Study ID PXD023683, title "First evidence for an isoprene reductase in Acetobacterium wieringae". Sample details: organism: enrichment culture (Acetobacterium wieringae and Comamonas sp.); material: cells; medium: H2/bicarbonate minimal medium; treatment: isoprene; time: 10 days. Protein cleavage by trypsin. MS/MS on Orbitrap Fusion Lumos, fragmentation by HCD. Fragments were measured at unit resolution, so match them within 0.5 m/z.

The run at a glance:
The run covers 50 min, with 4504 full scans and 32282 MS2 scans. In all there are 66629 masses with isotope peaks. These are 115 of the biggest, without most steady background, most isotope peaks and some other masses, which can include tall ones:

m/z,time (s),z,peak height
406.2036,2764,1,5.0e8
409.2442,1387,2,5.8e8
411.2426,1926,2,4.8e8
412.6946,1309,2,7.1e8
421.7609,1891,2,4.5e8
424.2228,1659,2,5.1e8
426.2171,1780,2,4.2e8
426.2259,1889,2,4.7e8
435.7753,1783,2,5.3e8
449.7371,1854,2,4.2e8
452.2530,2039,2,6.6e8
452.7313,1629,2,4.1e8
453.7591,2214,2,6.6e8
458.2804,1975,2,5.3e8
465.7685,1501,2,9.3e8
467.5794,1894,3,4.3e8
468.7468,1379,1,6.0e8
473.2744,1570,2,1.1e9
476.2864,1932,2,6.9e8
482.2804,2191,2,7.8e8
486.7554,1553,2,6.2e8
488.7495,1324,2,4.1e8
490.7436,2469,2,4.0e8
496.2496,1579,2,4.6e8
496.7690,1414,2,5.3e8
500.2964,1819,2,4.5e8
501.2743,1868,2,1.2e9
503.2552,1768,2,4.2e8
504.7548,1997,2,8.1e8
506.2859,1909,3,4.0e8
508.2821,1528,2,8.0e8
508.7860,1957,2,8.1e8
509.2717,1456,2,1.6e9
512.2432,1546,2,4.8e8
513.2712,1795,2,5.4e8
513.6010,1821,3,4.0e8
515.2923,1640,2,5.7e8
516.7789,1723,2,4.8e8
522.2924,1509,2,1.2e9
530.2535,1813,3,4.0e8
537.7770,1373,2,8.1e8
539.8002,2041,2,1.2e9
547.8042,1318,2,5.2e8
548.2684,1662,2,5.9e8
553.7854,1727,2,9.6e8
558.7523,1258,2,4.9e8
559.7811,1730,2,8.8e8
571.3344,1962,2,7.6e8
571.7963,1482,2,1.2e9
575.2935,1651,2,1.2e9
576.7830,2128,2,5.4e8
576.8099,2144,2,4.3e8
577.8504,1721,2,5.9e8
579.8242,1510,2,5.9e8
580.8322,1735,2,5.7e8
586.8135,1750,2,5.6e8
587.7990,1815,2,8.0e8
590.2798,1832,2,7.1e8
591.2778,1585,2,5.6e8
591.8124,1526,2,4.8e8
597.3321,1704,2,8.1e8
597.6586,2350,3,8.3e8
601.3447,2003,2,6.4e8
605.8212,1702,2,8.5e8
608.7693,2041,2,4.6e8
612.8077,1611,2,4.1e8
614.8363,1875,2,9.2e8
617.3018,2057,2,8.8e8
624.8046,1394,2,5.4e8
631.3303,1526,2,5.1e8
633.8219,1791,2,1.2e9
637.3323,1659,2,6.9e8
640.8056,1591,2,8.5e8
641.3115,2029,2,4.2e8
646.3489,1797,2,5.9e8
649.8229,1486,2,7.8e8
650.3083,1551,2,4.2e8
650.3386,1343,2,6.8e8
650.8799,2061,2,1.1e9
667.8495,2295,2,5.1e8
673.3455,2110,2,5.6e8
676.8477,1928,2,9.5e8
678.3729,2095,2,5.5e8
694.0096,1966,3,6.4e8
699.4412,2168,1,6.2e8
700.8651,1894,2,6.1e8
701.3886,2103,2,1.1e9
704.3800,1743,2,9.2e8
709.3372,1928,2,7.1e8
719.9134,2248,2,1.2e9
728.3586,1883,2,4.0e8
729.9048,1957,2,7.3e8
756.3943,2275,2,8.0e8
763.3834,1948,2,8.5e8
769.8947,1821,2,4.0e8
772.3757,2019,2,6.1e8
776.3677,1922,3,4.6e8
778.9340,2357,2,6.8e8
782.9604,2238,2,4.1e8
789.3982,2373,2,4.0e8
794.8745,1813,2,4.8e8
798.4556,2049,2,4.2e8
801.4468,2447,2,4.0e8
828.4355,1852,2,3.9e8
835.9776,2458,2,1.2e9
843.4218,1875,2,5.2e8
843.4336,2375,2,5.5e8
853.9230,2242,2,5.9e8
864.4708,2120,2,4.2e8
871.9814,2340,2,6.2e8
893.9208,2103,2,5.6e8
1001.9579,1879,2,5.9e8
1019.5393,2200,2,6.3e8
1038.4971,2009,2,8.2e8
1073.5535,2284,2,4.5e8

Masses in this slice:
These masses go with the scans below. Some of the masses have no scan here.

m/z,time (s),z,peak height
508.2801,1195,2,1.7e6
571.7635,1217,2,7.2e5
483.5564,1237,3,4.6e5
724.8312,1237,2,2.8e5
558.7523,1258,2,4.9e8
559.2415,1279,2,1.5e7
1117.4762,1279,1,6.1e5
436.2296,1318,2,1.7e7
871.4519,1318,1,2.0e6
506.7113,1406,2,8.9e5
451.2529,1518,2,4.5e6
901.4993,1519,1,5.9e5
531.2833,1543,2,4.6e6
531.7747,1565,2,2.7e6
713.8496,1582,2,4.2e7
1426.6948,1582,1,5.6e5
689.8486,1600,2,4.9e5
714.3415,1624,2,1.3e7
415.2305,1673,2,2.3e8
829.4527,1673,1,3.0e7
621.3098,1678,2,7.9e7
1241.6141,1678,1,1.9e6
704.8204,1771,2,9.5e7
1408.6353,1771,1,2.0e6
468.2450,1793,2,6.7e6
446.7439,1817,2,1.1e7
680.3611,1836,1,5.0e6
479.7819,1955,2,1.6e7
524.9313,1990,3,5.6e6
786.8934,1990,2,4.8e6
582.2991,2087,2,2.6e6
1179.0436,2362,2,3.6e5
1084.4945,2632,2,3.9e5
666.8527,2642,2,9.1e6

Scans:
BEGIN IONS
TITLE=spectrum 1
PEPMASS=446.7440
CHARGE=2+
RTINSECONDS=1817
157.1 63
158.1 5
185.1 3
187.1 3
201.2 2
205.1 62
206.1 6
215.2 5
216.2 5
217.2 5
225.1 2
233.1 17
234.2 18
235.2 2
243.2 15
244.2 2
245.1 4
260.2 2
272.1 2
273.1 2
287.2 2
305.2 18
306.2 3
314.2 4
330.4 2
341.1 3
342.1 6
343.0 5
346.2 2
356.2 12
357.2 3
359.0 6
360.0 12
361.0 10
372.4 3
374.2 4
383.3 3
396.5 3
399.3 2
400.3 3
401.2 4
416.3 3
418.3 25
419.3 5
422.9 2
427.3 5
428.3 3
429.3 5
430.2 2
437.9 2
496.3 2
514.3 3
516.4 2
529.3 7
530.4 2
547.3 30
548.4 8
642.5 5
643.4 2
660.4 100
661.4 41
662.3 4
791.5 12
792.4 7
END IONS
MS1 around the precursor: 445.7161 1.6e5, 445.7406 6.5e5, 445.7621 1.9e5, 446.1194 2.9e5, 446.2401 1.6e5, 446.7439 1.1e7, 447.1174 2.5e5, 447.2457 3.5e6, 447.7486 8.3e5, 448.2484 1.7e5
Putative IDs:
  TMLELASK	0.99
Peaks accounted for: {"205.1": "a2", "215.2": "b2-H2O", "216.2": "y2-H2O", "217.2": "y2-NH3", "233.1": "b2", "234.2": "y2", "287.2": "y3-H2O", "305.2": "y3", "346.2": "b3", "400.3": "y4-H2O", "418.3": "y4", "419.3": "y4 13C", "529.3": "y5-H2O", "547.3": "y5", "548.4": "y5 13C", "642.5": "y6-H2O", "660.4": "y6", "661.4": "y6 13C", "791.5": "y7", "792.4": "y7 13C"}

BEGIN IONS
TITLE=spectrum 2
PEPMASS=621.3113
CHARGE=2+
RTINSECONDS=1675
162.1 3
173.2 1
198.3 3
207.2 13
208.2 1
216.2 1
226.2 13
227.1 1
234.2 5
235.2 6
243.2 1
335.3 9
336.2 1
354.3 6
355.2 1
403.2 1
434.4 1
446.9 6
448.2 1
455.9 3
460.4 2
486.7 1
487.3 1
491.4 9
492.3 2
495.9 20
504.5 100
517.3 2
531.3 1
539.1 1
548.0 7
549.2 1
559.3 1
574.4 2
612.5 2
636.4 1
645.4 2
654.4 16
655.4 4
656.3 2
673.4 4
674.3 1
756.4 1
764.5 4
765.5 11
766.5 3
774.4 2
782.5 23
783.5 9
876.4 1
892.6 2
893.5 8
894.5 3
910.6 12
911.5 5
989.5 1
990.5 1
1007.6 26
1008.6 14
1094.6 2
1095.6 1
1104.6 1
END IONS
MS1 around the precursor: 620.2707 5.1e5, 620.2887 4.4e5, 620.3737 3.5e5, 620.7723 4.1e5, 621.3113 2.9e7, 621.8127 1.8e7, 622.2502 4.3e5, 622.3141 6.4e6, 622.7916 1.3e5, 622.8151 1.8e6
Putative IDs:
  FSPQQYGVTSK	0.99
Peaks accounted for: {"207.2": "a2", "234.2": "y2", "235.2": "b2", "335.3": "y3", "434.4": "y4", "446.9": "y8-H2O^2", "455.9": "y8^2", "491.4": "y5", "492.3": "y5 13C", "504.5": "y9^2", "548.0": "y10^2", "612.5": "precursor-H2O^2", "654.4": "y6", "655.4": "y6 13C", "764.5": "y7-H2O", "765.5": "y7-NH3", "766.5": "y7-NH3 13C", "782.5": "y7", "783.5": "y7 13C", "892.6": "y8-H2O", "893.5": "y8-NH3", "894.5": "y8-NH3 13C", "910.6": "y8", "911.5": "y8 13C", "1007.6": "y9", "1008.6": "b9", "1094.6": "y10"}

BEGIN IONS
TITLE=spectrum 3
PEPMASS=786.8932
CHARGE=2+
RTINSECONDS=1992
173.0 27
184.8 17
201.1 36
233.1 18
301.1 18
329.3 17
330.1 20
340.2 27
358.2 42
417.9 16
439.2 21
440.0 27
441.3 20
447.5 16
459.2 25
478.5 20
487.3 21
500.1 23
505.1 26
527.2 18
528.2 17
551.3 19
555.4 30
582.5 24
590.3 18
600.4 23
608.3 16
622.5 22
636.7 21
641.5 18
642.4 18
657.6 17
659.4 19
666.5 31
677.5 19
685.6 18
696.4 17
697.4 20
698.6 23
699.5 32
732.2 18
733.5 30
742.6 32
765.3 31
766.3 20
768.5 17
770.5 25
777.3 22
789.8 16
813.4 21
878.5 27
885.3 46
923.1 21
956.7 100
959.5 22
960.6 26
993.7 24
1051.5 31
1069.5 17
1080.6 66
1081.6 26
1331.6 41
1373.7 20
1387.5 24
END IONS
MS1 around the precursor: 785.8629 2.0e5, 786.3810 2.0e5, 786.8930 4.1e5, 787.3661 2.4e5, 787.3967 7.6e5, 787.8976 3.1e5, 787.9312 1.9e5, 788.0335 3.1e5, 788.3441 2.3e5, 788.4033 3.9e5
Putative IDs:
  AEEYSDLVDLYKK	0.99
Peaks accounted for: {"173.0": "a2", "201.1": "b2", "330.1": "b3", "440.0": "y7^2", "551.3": "y4", "622.5": "y10^2", "666.5": "y5", "742.6": "y12-H2O^2", "765.3": "y6", "766.3": "y6 13C", "878.5": "y7", "993.7": "y8", "1080.6": "y9", "1081.6": "y9 13C"}

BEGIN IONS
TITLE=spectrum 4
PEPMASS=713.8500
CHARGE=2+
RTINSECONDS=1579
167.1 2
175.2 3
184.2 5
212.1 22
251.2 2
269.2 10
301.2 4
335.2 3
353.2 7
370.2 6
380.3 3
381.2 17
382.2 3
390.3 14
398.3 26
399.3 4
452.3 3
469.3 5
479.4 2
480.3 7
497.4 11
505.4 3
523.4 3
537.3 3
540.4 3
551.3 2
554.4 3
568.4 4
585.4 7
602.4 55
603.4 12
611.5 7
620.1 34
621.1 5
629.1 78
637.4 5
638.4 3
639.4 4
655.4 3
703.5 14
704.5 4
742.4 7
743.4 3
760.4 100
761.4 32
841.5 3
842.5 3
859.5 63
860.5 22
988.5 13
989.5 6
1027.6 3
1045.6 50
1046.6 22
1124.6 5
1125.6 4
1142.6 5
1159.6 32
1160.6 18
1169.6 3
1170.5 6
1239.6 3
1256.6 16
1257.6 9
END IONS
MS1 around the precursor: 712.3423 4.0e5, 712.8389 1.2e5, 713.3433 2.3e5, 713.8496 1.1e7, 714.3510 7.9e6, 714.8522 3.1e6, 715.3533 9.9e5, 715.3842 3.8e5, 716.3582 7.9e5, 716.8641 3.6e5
Putative IDs:
  GLPNGEVGTPDNTR	0.99
Peaks accounted for: {"175.2": "y1", "251.2": "b3-NH3", "390.3": "y3", "505.4": "y4", "523.4": "y10^2", "540.4": "a6", "551.3": "b6-NH3", "568.4": "b6", "585.4": "y5-NH3", "602.4": "y5", "603.4": "y5 13C", "629.1": "y12^2", "639.4": "a7", "703.5": "y6", "704.5": "y6 13C", "742.4": "y7-H2O", "760.4": "y7", "761.4": "y7 13C", "841.5": "y8-H2O", "859.5": "y8", "860.5": "y8 13C", "988.5": "y9", "989.5": "y9 13C", "1027.6": "y10-H2O", "1045.6": "y10", "1046.6": "y10 13C", "1142.6": "y11-NH3", "1159.6": "y11", "1160.6": "y11 13C", "1239.6": "y12-NH3", "1256.6": "y12", "1257.6": "y12 13C"}

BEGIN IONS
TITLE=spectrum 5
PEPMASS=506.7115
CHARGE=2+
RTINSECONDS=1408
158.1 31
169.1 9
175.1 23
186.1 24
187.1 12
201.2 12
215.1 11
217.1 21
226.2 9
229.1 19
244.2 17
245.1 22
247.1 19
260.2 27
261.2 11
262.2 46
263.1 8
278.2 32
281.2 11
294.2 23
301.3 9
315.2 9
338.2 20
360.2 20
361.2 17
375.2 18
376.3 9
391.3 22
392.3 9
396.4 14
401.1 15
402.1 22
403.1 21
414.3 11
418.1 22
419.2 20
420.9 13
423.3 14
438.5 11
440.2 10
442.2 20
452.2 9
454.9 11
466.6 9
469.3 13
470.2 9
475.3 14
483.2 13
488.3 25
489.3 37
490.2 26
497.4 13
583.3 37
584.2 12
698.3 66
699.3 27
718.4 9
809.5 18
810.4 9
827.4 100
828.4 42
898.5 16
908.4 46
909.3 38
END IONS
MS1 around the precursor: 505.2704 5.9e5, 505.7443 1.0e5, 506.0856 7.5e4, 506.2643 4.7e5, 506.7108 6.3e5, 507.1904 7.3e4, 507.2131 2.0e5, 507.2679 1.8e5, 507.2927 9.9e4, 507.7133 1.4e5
Putative IDs:
  NAEDNMYR	0.99
Peaks accounted for: {"158.1": "a2", "169.1": "b2-NH3", "175.1": "y1", "186.1": "b2", "315.2": "b3", "338.2": "y2", "414.3": "y6^2", "452.2": "y3-NH3", "469.3": "y3", "583.3": "y4", "584.2": "y4 13C", "698.3": "y5", "699.3": "y5 13C", "827.4": "y6", "828.4": "y6 13C", "898.5": "y7"}

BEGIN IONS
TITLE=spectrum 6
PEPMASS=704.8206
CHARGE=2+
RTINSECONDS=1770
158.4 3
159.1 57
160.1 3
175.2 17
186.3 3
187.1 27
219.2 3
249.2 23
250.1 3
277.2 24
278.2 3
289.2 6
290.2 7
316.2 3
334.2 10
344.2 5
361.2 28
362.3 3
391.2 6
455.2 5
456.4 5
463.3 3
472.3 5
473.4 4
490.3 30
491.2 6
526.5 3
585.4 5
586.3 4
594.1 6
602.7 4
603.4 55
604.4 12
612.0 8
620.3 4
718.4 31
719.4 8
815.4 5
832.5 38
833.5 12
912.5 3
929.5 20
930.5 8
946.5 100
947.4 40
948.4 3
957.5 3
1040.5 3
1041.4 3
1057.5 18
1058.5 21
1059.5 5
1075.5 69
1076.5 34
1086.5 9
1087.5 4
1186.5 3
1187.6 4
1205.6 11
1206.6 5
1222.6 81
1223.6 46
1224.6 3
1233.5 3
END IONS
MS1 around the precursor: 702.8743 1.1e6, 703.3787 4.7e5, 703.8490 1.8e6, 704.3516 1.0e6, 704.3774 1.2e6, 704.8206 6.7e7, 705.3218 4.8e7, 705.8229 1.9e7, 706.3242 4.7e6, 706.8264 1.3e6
Putative IDs:
  SVFENNDLEADR	0.99
Peaks accounted for: {"159.1": "a2", "175.2": "y1", "187.1": "b2", "290.2": "y2", "316.2": "b3-H2O", "334.2": "b3", "344.2": "y3-NH3", "361.2": "y3", "362.3": "y3 13C", "463.3": "b4", "472.3": "y4-H2O", "490.3": "y4", "491.2": "y4 13C", "585.4": "y5-H2O", "603.4": "y5", "604.4": "y5 13C", "612.0": "y10^2", "718.4": "y6", "719.4": "y6 13C", "815.4": "y7-NH3", "832.5": "y7", "833.5": "y7 13C", "929.5": "y8-NH3", "930.5": "y8-NH3 13C", "946.5": "y8", "947.4": "y8 13C", "1057.5": "y9-H2O", "1058.5": "y9-NH3", "1059.5": "y9-NH3 13C", "1075.5": "y9", "1076.5": "y9 13C", "1205.6": "y10-NH3", "1222.6": "y10", "1223.6": "y10 13C"}

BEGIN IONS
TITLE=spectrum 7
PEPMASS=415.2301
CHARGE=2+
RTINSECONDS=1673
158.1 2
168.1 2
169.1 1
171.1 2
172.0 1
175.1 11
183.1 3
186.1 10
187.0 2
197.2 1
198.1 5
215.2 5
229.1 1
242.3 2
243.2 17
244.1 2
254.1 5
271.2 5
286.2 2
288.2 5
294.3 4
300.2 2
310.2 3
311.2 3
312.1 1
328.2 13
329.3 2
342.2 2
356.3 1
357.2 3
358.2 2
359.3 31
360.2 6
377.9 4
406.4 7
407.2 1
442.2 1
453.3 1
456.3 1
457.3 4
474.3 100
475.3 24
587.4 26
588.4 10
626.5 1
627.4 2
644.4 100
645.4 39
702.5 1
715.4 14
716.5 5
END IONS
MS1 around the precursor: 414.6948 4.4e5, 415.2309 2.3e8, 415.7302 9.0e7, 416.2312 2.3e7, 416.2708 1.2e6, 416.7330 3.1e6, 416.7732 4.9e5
Putative IDs:
  GGAGIDALR	0.99
Peaks accounted for: {"175.1": "y1", "186.1": "b3", "215.2": "a4", "243.2": "b4", "271.2": "y2-NH3", "288.2": "y2", "294.3": "y5^2", "328.2": "a5", "359.3": "y3", "360.2": "y3 13C", "406.4": "precursor-H2O^2", "457.3": "y4-NH3", "474.3": "y4", "475.3": "y4 13C", "587.4": "y5", "588.4": "y5 13C", "644.4": "y6", "645.4": "y6 13C", "715.4": "y7", "716.5": "y7 13C"}

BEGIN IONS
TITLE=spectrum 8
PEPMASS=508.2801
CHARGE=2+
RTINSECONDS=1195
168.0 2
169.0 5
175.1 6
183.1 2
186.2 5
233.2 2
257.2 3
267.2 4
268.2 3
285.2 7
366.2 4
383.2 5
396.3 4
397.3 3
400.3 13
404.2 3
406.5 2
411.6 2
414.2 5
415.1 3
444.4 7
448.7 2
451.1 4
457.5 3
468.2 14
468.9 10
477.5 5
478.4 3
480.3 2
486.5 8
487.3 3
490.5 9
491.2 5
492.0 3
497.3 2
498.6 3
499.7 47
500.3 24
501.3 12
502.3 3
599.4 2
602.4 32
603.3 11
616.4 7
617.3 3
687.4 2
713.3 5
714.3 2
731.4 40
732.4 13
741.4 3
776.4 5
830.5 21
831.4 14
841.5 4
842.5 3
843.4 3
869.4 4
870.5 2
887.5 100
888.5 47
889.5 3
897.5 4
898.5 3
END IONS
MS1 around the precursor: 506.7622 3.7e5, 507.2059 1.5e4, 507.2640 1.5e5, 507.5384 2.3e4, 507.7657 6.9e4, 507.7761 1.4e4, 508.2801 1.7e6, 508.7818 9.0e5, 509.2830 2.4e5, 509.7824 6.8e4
Putative IDs:
  KGVETTPQR	0.99
Peaks accounted for: {"175.1": "y1", "186.2": "b2", "257.2": "a3", "267.2": "b3-H2O", "383.2": "y3-NH3", "396.3": "b4-H2O", "400.3": "y3", "414.2": "b4", "497.3": "b5-H2O", "499.7": "precursor-H2O^2", "501.3": "y4", "502.3": "y4 13C", "599.4": "b6-NH3", "602.4": "y5", "603.3": "y5 13C", "616.4": "b6", "617.3": "b6 13C", "731.4": "y6", "732.4": "y6 13C", "830.5": "y7", "831.4": "y7 13C", "841.5": "b8", "842.5": "b8 13C", "869.4": "y8-H2O", "887.5": "y8", "888.5": "y8 13C"}

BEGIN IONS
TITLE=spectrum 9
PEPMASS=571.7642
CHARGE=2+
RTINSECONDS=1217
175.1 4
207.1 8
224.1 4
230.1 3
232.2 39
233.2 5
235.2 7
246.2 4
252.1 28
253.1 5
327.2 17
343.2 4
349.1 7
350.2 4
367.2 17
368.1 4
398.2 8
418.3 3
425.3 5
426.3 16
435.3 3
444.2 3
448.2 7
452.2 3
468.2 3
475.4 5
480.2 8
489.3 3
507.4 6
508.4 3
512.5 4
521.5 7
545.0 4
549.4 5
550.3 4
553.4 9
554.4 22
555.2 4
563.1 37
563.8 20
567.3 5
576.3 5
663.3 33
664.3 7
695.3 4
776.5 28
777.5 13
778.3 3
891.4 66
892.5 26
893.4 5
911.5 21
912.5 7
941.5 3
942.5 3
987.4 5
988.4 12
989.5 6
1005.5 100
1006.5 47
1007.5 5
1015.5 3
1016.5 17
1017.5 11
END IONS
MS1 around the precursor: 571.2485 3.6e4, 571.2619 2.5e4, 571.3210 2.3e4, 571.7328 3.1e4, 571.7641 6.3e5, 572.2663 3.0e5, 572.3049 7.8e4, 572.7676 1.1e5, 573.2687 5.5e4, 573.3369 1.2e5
Putative IDs:
  HNDLSQTDGR	0.99
Peaks accounted for: {"175.1": "y1", "224.1": "a2", "232.2": "y2", "235.2": "b2-NH3", "252.1": "b2", "349.1": "b3-H2O", "367.2": "b3", "368.1": "b3 13C", "448.2": "y4", "452.2": "a4", "480.2": "b4", "563.1": "precursor-H2O^2", "567.3": "b5", "576.3": "y5", "663.3": "y6", "664.3": "y6 13C", "695.3": "b6", "776.5": "y7", "777.5": "y7 13C", "891.4": "y8", "892.5": "y8 13C", "911.5": "b8", "912.5": "b8 13C", "987.4": "y9-H2O", "988.4": "y9-NH3", "989.5": "y9-NH3 13C", "1005.5": "y9", "1006.5": "y9 13C"}

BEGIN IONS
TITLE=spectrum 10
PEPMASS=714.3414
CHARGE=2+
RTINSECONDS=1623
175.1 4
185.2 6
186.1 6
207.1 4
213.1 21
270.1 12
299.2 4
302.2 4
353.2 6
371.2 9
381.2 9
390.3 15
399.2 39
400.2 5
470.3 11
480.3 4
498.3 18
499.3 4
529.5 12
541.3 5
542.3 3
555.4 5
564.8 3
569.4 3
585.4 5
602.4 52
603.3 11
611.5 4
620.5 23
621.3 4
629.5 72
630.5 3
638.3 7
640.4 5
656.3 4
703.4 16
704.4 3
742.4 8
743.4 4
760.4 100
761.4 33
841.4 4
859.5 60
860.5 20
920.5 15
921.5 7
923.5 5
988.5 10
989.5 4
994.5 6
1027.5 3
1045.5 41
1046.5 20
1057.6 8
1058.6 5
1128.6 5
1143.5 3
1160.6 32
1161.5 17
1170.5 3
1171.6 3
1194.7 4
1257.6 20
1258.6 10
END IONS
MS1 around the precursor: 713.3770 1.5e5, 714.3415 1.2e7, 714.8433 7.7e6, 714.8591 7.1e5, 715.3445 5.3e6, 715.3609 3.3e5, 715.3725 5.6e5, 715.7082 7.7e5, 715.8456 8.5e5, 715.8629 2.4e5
Against scan 4, the neutral mass is about 0.98 Da heavier. Recurring here: scan 4's y3, y5, y6, y7, y8, y9, y10 and y12^2.
Putative IDs:
  GLPN[Deamidated]GEVGTPDNTR	0.99
Peaks accounted for: {"175.1": "y1", "390.3": "y3", "541.3": "a6", "569.4": "b6", "585.4": "y5-NH3", "602.4": "y5", "603.3": "y5 13C", "620.5": "y12-H2O^2", "629.5": "y12^2", "640.4": "a7", "703.4": "y6", "704.4": "y6 13C", "742.4": "y7-H2O", "760.4": "y7", "761.4": "y7 13C", "841.4": "y8-H2O", "859.5": "y8", "860.5": "y8 13C", "923.5": "b10", "988.5": "y9", "989.5": "y9 13C", "1027.5": "y10-H2O", "1045.5": "y10", "1046.5": "y10 13C", "1143.5": "y11-NH3", "1160.6": "y11", "1161.5": "y11 13C", "1257.6": "y12", "1258.6": "y12 13C"}

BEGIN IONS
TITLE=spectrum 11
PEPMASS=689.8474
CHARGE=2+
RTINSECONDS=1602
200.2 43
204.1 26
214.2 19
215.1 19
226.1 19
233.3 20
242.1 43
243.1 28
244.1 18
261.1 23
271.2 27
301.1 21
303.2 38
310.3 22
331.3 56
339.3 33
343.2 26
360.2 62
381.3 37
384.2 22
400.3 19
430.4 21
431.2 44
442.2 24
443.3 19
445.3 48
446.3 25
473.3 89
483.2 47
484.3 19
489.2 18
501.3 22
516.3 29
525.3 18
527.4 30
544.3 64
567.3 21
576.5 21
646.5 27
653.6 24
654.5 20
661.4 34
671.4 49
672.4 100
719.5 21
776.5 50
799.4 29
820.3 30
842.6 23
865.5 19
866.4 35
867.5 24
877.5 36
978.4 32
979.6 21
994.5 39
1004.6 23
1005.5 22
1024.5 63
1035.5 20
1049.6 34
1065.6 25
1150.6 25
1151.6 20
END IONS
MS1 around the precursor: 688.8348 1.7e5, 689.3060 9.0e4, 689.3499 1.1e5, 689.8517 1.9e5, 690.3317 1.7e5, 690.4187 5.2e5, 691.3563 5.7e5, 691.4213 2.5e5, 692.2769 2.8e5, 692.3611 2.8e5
Putative IDs: no peptide assigned

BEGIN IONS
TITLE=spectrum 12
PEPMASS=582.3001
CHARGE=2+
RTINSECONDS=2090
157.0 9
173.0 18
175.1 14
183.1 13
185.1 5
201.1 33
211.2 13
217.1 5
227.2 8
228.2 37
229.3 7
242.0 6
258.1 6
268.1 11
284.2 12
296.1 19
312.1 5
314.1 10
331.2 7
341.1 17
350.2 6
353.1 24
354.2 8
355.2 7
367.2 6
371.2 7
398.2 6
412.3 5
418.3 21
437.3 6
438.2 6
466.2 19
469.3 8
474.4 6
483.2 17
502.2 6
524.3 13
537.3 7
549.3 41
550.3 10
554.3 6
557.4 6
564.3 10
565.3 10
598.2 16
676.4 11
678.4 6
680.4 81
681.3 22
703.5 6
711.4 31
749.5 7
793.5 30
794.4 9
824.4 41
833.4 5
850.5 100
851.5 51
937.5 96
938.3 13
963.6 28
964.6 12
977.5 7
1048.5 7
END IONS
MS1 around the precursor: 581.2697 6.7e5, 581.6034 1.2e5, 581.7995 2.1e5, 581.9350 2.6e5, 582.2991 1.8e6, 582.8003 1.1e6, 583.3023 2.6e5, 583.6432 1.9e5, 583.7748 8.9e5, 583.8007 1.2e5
Putative IDs:
  EAIGLMMSGVR	0.99
Peaks accounted for: {"175.1": "y1", "183.1": "b2-H2O", "201.1": "b2", "296.1": "b3-H2O", "314.1": "b3", "331.2": "y3", "353.1": "b4-H2O", "354.2": "b4-H2O 13C", "371.2": "b4", "418.3": "y4", "466.2": "b5-H2O", "549.3": "y5", "550.3": "y5 13C", "680.4": "y6", "681.3": "y6 13C", "793.5": "y7", "794.4": "y7 13C", "850.5": "y8", "851.5": "y8 13C", "963.6": "y9", "964.6": "y9 13C"}

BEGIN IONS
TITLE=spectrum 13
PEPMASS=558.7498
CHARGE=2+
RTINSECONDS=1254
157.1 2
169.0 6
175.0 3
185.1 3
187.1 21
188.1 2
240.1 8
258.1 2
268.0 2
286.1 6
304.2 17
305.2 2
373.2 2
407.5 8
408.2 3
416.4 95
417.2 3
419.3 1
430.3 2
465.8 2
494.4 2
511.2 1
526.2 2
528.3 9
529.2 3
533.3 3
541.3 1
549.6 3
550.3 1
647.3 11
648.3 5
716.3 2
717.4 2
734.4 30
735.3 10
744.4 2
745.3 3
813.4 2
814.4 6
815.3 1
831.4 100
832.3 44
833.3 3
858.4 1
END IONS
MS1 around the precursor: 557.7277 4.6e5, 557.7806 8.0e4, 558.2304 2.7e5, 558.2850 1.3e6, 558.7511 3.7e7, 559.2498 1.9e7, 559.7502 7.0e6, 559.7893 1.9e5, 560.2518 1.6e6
Putative IDs:
  EGVPSNNDER	0.99
Peaks accounted for: {"169.0": "b2-H2O", "175.0": "y1", "187.1": "b2", "258.1": "a3", "304.2": "y2", "407.5": "y7-H2O^2", "416.4": "y7^2", "465.8": "y8^2", "533.3": "y4", "647.3": "y5", "648.3": "y5 13C", "734.4": "y6", "735.3": "y6 13C", "814.4": "y7-NH3", "815.3": "y7-NH3 13C", "831.4": "y7", "832.3": "y7 13C"}

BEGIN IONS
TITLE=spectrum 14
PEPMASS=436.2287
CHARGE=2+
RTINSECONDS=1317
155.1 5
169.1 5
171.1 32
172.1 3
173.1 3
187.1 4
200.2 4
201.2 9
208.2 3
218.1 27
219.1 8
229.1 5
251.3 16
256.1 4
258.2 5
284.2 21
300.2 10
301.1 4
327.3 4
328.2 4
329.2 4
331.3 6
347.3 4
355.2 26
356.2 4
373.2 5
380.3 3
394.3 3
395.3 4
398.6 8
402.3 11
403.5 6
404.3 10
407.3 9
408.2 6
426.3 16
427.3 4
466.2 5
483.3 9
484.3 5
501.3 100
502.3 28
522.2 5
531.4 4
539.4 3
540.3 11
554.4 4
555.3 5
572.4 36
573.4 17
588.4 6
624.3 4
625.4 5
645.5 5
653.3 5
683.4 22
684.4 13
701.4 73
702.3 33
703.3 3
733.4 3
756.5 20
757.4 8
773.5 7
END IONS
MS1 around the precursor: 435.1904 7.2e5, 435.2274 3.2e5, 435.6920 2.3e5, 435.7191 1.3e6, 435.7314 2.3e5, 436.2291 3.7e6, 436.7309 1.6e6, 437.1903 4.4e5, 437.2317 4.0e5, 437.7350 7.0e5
Putative IDs:
  AVEAPGEAK	0.99
Peaks accounted for: {"171.1": "b2", "200.2": "y2-H2O", "201.2": "y2-NH3", "218.1": "y2", "251.3": "y5^2", "300.2": "b3", "347.3": "y3", "404.3": "y4", "483.3": "y5-H2O", "501.3": "y5", "502.3": "y5 13C", "554.4": "y6-H2O", "555.3": "y6-NH3", "572.4": "y6", "573.4": "y6 13C", "683.4": "y7-H2O", "701.4": "y7", "702.3": "y7 13C"}

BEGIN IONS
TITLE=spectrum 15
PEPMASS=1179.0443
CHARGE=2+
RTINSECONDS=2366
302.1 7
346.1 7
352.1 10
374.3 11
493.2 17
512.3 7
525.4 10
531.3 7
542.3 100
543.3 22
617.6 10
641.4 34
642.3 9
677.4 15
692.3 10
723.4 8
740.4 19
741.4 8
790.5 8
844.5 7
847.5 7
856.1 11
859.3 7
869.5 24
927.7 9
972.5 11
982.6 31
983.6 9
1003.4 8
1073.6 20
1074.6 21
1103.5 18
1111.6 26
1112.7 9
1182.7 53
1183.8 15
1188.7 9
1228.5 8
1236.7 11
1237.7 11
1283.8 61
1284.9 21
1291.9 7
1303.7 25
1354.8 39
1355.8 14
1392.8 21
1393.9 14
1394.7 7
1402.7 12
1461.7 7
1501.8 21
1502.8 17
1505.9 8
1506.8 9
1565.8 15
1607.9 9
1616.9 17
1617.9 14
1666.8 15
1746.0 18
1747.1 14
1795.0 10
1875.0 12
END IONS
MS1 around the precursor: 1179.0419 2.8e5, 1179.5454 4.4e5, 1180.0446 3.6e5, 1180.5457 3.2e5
Putative IDs:
  YGMMEEDFATAELEVVPAGAAR	0.99
Peaks accounted for: {"352.1": "b3", "374.3": "y4", "525.4": "y6-NH3", "542.3": "y6", "543.3": "y6 13C", "641.4": "y7", "642.3": "y7 13C", "740.4": "y8", "869.5": "y9", "982.6": "y10", "983.6": "y10 13C", "1003.4": "b8", "1074.6": "b9", "1111.6": "y11", "1112.7": "y11 13C", "1182.7": "y12", "1183.8": "y12 13C", "1228.5": "b11-H2O", "1283.8": "y13", "1284.9": "y13 13C", "1354.8": "y14", "1355.8": "y14 13C", "1501.8": "y15", "1502.8": "y15 13C", "1616.9": "y16", "1617.9": "y16 13C", "1746.0": "y17", "1747.1": "y17 13C", "1875.0": "y18"}

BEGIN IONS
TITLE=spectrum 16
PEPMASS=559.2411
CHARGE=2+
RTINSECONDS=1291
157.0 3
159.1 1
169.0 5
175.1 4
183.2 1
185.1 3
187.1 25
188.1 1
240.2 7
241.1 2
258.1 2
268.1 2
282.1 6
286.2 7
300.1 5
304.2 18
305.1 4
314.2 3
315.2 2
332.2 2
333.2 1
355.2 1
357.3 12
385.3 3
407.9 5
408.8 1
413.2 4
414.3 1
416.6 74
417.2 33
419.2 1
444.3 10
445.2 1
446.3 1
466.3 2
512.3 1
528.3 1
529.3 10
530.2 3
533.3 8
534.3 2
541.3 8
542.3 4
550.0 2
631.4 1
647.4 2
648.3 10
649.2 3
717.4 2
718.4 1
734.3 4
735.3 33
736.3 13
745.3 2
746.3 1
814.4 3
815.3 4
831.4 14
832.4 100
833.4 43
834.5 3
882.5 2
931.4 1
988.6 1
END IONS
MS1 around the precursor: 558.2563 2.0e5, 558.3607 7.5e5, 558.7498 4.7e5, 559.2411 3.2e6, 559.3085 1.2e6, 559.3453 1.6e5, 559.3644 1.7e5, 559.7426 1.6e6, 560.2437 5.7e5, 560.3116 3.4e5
Relative to scan 13, this peptide measures about 0.98 Da heavier. The peaks in common include that scan's b2, y1, y2, y4 and y7^2.
Putative IDs:
  EGVPSN[Deamidated]NDER	0.85
  EGVPSNN[Deamidated]DER	0.10
Peaks accounted for (first sequence): {"169.0": "b2-H2O", "175.1": "y1", "187.1": "b2", "258.1": "a3", "304.2": "y2", "416.6": "y7^2", "419.2": "y3", "533.3": "y4", "534.3": "y4 13C", "648.3": "y5", "649.2": "y5 13C", "717.4": "y6-H2O", "735.3": "y6", "736.3": "y6 13C", "815.3": "y7-NH3", "832.4": "y7", "833.4": "y7 13C"}

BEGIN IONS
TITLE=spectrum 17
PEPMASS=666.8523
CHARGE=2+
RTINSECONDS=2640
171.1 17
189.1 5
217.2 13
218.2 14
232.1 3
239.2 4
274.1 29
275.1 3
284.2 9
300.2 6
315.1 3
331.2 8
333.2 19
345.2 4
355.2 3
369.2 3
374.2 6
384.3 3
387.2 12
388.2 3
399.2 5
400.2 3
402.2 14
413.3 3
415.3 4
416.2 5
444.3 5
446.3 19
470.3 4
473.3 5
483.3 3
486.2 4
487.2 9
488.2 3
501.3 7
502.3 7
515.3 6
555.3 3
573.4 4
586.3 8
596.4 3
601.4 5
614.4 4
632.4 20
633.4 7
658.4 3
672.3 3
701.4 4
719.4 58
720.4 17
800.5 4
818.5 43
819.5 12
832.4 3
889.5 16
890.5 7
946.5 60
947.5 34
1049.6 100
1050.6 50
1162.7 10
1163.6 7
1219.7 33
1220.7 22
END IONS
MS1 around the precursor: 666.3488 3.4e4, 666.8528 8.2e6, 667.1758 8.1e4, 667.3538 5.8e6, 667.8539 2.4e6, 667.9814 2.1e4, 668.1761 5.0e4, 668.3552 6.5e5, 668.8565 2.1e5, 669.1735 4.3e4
Putative IDs:
  LGLCGAVSWLDAK	0.99
Peaks accounted for: {"171.1": "b2", "218.2": "y2", "284.2": "b3", "315.1": "y3-H2O", "333.2": "y3", "369.2": "b4-H2O", "387.2": "b4", "388.2": "b4 13C", "416.2": "a5", "444.3": "b5", "446.3": "y4", "487.2": "a6", "515.3": "b6", "586.3": "a7", "596.4": "b7-H2O", "632.4": "y5", "633.4": "y5 13C", "719.4": "y6", "720.4": "y6 13C", "800.5": "y7-H2O", "818.5": "y7", "819.5": "y7 13C", "889.5": "y8", "890.5": "y8 13C", "946.5": "y9", "947.5": "y9 13C", "1049.6": "y10", "1050.6": "y10 13C", "1162.7": "y11", "1163.6": "y11 13C", "1219.7": "y12", "1220.7": "y12 13C"}

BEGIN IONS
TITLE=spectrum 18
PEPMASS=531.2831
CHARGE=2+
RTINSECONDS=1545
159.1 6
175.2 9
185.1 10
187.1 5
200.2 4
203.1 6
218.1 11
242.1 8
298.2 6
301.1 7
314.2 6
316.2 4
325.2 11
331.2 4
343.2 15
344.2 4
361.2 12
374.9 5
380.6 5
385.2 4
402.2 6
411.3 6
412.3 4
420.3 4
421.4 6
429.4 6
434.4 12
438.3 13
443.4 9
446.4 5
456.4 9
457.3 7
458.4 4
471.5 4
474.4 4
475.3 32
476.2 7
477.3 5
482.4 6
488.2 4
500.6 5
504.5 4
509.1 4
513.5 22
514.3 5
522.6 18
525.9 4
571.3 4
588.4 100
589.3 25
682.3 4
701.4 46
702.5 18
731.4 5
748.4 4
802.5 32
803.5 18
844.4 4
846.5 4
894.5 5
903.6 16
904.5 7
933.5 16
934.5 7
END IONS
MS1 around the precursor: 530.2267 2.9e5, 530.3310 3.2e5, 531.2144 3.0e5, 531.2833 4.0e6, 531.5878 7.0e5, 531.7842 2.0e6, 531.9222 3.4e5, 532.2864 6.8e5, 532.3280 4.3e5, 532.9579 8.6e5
Putative IDs:
  GTTTIINGER	0.99
Peaks accounted for: {"159.1": "b2", "175.2": "y1", "242.1": "b3-H2O", "343.2": "b4-H2O or y3-H2O", "361.2": "y3 or b4", "443.4": "y8-H2O^2", "446.4": "a5", "456.4": "b5-H2O", "474.4": "b5", "475.3": "y4", "476.2": "y4 13C", "522.6": "precursor-H2O^2", "571.3": "y5-NH3", "588.4": "y5", "589.3": "y5 13C", "701.4": "y6", "702.5": "y6 13C", "802.5": "y7", "803.5": "y7 13C", "903.6": "y8", "904.5": "y8 13C"}

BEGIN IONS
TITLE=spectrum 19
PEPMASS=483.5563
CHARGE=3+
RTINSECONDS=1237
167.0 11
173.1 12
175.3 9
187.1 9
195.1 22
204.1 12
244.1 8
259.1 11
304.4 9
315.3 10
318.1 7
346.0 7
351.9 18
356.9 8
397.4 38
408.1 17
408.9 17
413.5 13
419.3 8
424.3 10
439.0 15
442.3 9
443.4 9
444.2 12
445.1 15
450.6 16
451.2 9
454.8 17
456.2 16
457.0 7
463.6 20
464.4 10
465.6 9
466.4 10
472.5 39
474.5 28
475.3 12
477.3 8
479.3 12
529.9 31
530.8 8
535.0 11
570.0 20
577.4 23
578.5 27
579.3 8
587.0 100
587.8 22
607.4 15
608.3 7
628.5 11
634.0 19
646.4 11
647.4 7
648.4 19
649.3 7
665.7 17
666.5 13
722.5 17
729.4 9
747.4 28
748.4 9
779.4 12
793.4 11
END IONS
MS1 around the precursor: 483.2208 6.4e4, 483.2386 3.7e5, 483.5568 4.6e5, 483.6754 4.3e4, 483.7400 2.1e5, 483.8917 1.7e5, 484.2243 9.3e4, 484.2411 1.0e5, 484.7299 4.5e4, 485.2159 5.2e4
Putative IDs:
  EM[Oxidation]NDQIEQNRR	0.90
Peaks accounted for: {"351.9": "y5^2", "408.1": "y6^2", "445.1": "y3", "472.5": "y7^2", "529.9": "y8^2", "587.0": "y9^2", "634.0": "b5"}

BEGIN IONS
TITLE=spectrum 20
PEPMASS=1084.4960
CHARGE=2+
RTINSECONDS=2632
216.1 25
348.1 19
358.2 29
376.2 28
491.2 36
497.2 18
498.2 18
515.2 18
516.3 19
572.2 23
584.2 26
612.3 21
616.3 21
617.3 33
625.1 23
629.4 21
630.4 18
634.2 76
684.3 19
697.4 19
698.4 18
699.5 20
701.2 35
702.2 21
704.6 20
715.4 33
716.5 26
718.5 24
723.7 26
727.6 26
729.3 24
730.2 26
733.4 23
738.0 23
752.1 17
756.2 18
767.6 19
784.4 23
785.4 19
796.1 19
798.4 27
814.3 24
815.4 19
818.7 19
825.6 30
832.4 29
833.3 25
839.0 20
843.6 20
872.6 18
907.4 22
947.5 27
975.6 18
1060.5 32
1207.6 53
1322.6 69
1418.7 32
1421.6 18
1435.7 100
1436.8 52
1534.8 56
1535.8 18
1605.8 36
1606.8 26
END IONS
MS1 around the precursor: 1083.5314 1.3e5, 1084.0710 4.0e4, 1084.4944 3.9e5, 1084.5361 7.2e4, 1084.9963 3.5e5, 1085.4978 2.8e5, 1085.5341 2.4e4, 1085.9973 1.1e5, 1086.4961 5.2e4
Putative IDs:
  TDMSQAVLDFLNDQVDKND	0.99
Peaks accounted for: {"348.1": "b3", "376.2": "y3", "491.2": "y4", "572.2": "y5-H2O", "616.3": "b6-H2O", "617.3": "b6-NH3", "634.2": "b6", "715.4": "b7-H2O", "718.5": "y6 or y12^2", "733.4": "b7", "833.3": "y7", "947.5": "y8", "1060.5": "y9", "1207.6": "y10", "1322.6": "y11", "1418.7": "y12-NH3", "1435.7": "y12", "1436.8": "y12 13C", "1534.8": "y13", "1535.8": "y13 13C", "1605.8": "y14", "1606.8": "y14 13C"}

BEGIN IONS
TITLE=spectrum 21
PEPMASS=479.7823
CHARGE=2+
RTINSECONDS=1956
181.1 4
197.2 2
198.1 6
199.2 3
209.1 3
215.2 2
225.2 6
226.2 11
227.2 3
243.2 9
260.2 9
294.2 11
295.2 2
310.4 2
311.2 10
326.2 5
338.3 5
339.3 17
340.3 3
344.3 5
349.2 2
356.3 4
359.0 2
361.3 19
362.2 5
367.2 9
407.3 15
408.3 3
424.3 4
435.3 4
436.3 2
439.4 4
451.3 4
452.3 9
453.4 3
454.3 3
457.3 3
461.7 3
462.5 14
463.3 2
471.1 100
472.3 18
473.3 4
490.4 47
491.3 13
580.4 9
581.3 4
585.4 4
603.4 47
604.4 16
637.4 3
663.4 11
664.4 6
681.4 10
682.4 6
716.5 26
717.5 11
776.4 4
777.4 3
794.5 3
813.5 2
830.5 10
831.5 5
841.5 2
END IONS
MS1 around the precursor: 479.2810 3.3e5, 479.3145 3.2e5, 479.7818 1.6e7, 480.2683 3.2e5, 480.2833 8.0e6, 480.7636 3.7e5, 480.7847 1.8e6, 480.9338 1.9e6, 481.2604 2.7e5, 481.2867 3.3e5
Putative IDs:
  QNLLETIK	0.99
Peaks accounted for: {"215.2": "a2", "225.2": "b2-H2O", "226.2": "b2-NH3", "243.2": "b2", "260.2": "y2", "338.3": "b3-H2O", "339.3": "b3-NH3", "344.3": "y3-NH3", "356.3": "b3", "361.3": "y3", "362.2": "y3 13C", "451.3": "b4-H2O", "452.3": "b4-NH3", "453.4": "b4-NH3 13C", "471.1": "precursor-H2O^2", "472.3": "y4-H2O", "490.4": "y4", "491.3": "y4 13C", "580.4": "b5-H2O", "585.4": "y5-H2O", "603.4": "y5", "604.4": "y5 13C", "681.4": "b6-H2O", "716.5": "y6", "717.5": "y6 13C", "794.5": "b7-H2O", "813.5": "y7-NH3", "830.5": "y7", "831.5": "y7 13C"}

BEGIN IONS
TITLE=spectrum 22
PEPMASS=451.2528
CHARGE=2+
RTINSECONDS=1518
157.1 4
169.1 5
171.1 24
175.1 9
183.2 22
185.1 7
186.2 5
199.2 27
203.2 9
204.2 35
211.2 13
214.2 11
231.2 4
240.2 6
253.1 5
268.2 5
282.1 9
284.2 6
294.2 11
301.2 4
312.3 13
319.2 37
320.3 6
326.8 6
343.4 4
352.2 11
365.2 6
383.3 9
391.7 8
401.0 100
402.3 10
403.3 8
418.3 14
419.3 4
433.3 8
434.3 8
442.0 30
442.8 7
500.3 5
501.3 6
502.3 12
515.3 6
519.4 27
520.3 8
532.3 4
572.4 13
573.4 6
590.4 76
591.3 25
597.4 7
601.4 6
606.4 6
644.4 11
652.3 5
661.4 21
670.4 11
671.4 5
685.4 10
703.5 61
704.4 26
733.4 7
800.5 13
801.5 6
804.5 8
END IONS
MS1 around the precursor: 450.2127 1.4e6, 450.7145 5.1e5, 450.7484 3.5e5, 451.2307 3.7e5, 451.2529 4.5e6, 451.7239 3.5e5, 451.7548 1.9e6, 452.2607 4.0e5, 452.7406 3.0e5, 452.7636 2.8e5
Putative IDs:
  TPLATVN[Deamidated]GK	0.99
Peaks accounted for: {"171.1": "a2", "199.2": "b2", "204.2": "y2", "284.2": "a3", "294.2": "b3-H2O", "301.2": "y3-H2O", "312.3": "b3", "319.2": "y3", "352.2": "y7^2", "365.2": "b4-H2O", "383.3": "b4", "401.0": "y8^2", "418.3": "y4", "419.3": "y4 13C", "442.0": "precursor-H2O^2", "501.3": "y5-H2O", "502.3": "y5-NH3", "519.4": "y5", "520.3": "y5 13C", "572.4": "y6-H2O", "590.4": "y6", "591.3": "y6 13C", "670.4": "a7", "685.4": "y7-H2O", "703.5": "y7", "704.4": "y7 13C", "800.5": "y8", "801.5": "y8 13C"}

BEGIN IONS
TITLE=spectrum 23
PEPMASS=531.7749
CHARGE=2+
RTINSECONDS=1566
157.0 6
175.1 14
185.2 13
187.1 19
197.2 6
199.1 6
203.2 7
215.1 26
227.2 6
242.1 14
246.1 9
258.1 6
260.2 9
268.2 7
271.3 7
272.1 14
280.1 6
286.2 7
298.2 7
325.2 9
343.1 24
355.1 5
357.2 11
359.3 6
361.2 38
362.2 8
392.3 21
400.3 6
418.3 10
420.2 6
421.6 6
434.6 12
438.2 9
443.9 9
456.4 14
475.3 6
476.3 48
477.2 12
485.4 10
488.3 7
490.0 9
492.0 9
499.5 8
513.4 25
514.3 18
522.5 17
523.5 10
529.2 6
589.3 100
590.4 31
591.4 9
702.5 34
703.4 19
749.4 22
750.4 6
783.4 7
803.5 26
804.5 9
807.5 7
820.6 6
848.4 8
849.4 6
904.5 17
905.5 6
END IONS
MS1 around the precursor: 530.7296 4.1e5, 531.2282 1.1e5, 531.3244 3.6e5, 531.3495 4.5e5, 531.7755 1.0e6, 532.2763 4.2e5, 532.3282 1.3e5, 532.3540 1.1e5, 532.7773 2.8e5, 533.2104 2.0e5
Putative IDs:
  GTTTIIN[Deamidated]GER	0.90
Peaks accounted for: {"175.1": "y1", "242.1": "b3-H2O", "260.2": "b3", "343.1": "b4-H2O or y3-H2O", "361.2": "y3 or b4", "476.3": "y4", "477.2": "y4 13C", "589.3": "y5", "590.4": "y5 13C", "702.5": "y6", "703.4": "y6 13C", "803.5": "y7", "804.5": "y7 13C", "904.5": "y8", "905.5": "y8 13C"}

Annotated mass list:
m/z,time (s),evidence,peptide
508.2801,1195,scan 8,KGVETTPQR
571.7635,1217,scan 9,HNDLSQTDGR
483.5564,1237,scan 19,EM[Oxidation]NDQIEQNRR
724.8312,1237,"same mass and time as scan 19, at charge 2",EM[Oxidation]NDQIEQNRR
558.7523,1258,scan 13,EGVPSNNDER
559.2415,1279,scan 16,EGVPSN[Deamidated]NDER (site uncertain)
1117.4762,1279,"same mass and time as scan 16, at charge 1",EGVPSN[Deamidated]NDER (site uncertain)
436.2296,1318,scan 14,AVEAPGEAK
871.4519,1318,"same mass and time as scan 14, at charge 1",AVEAPGEAK
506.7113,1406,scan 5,NAEDNMYR
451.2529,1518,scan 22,TPLATVN[Deamidated]GK
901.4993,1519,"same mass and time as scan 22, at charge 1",TPLATVN[Deamidated]GK
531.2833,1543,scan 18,GTTTIINGER
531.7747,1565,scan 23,GTTTIIN[Deamidated]GER
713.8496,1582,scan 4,GLPNGEVGTPDNTR
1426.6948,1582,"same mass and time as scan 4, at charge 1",GLPNGEVGTPDNTR
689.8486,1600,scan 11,unlabelled
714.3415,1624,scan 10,GLPN[Deamidated]GEVGTPDNTR
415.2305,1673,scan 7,GGAGIDALR
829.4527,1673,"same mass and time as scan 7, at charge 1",GGAGIDALR
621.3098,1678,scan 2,FSPQQYGVTSK
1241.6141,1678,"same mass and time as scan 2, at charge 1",FSPQQYGVTSK
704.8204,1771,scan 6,SVFENNDLEADR
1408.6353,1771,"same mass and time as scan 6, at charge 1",SVFENNDLEADR
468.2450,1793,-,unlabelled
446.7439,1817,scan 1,TMLELASK
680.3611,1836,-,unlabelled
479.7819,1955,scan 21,QNLLETIK
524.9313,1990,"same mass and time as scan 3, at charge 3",AEEYSDLVDLYKK
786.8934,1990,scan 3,AEEYSDLVDLYKK
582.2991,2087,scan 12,EAIGLMMSGVR
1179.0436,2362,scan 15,YGMMEEDFATAELEVVPAGAAR
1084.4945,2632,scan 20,TDMSQAVLDFLNDQVDKND
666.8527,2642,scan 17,LGLCGAVSWLDAK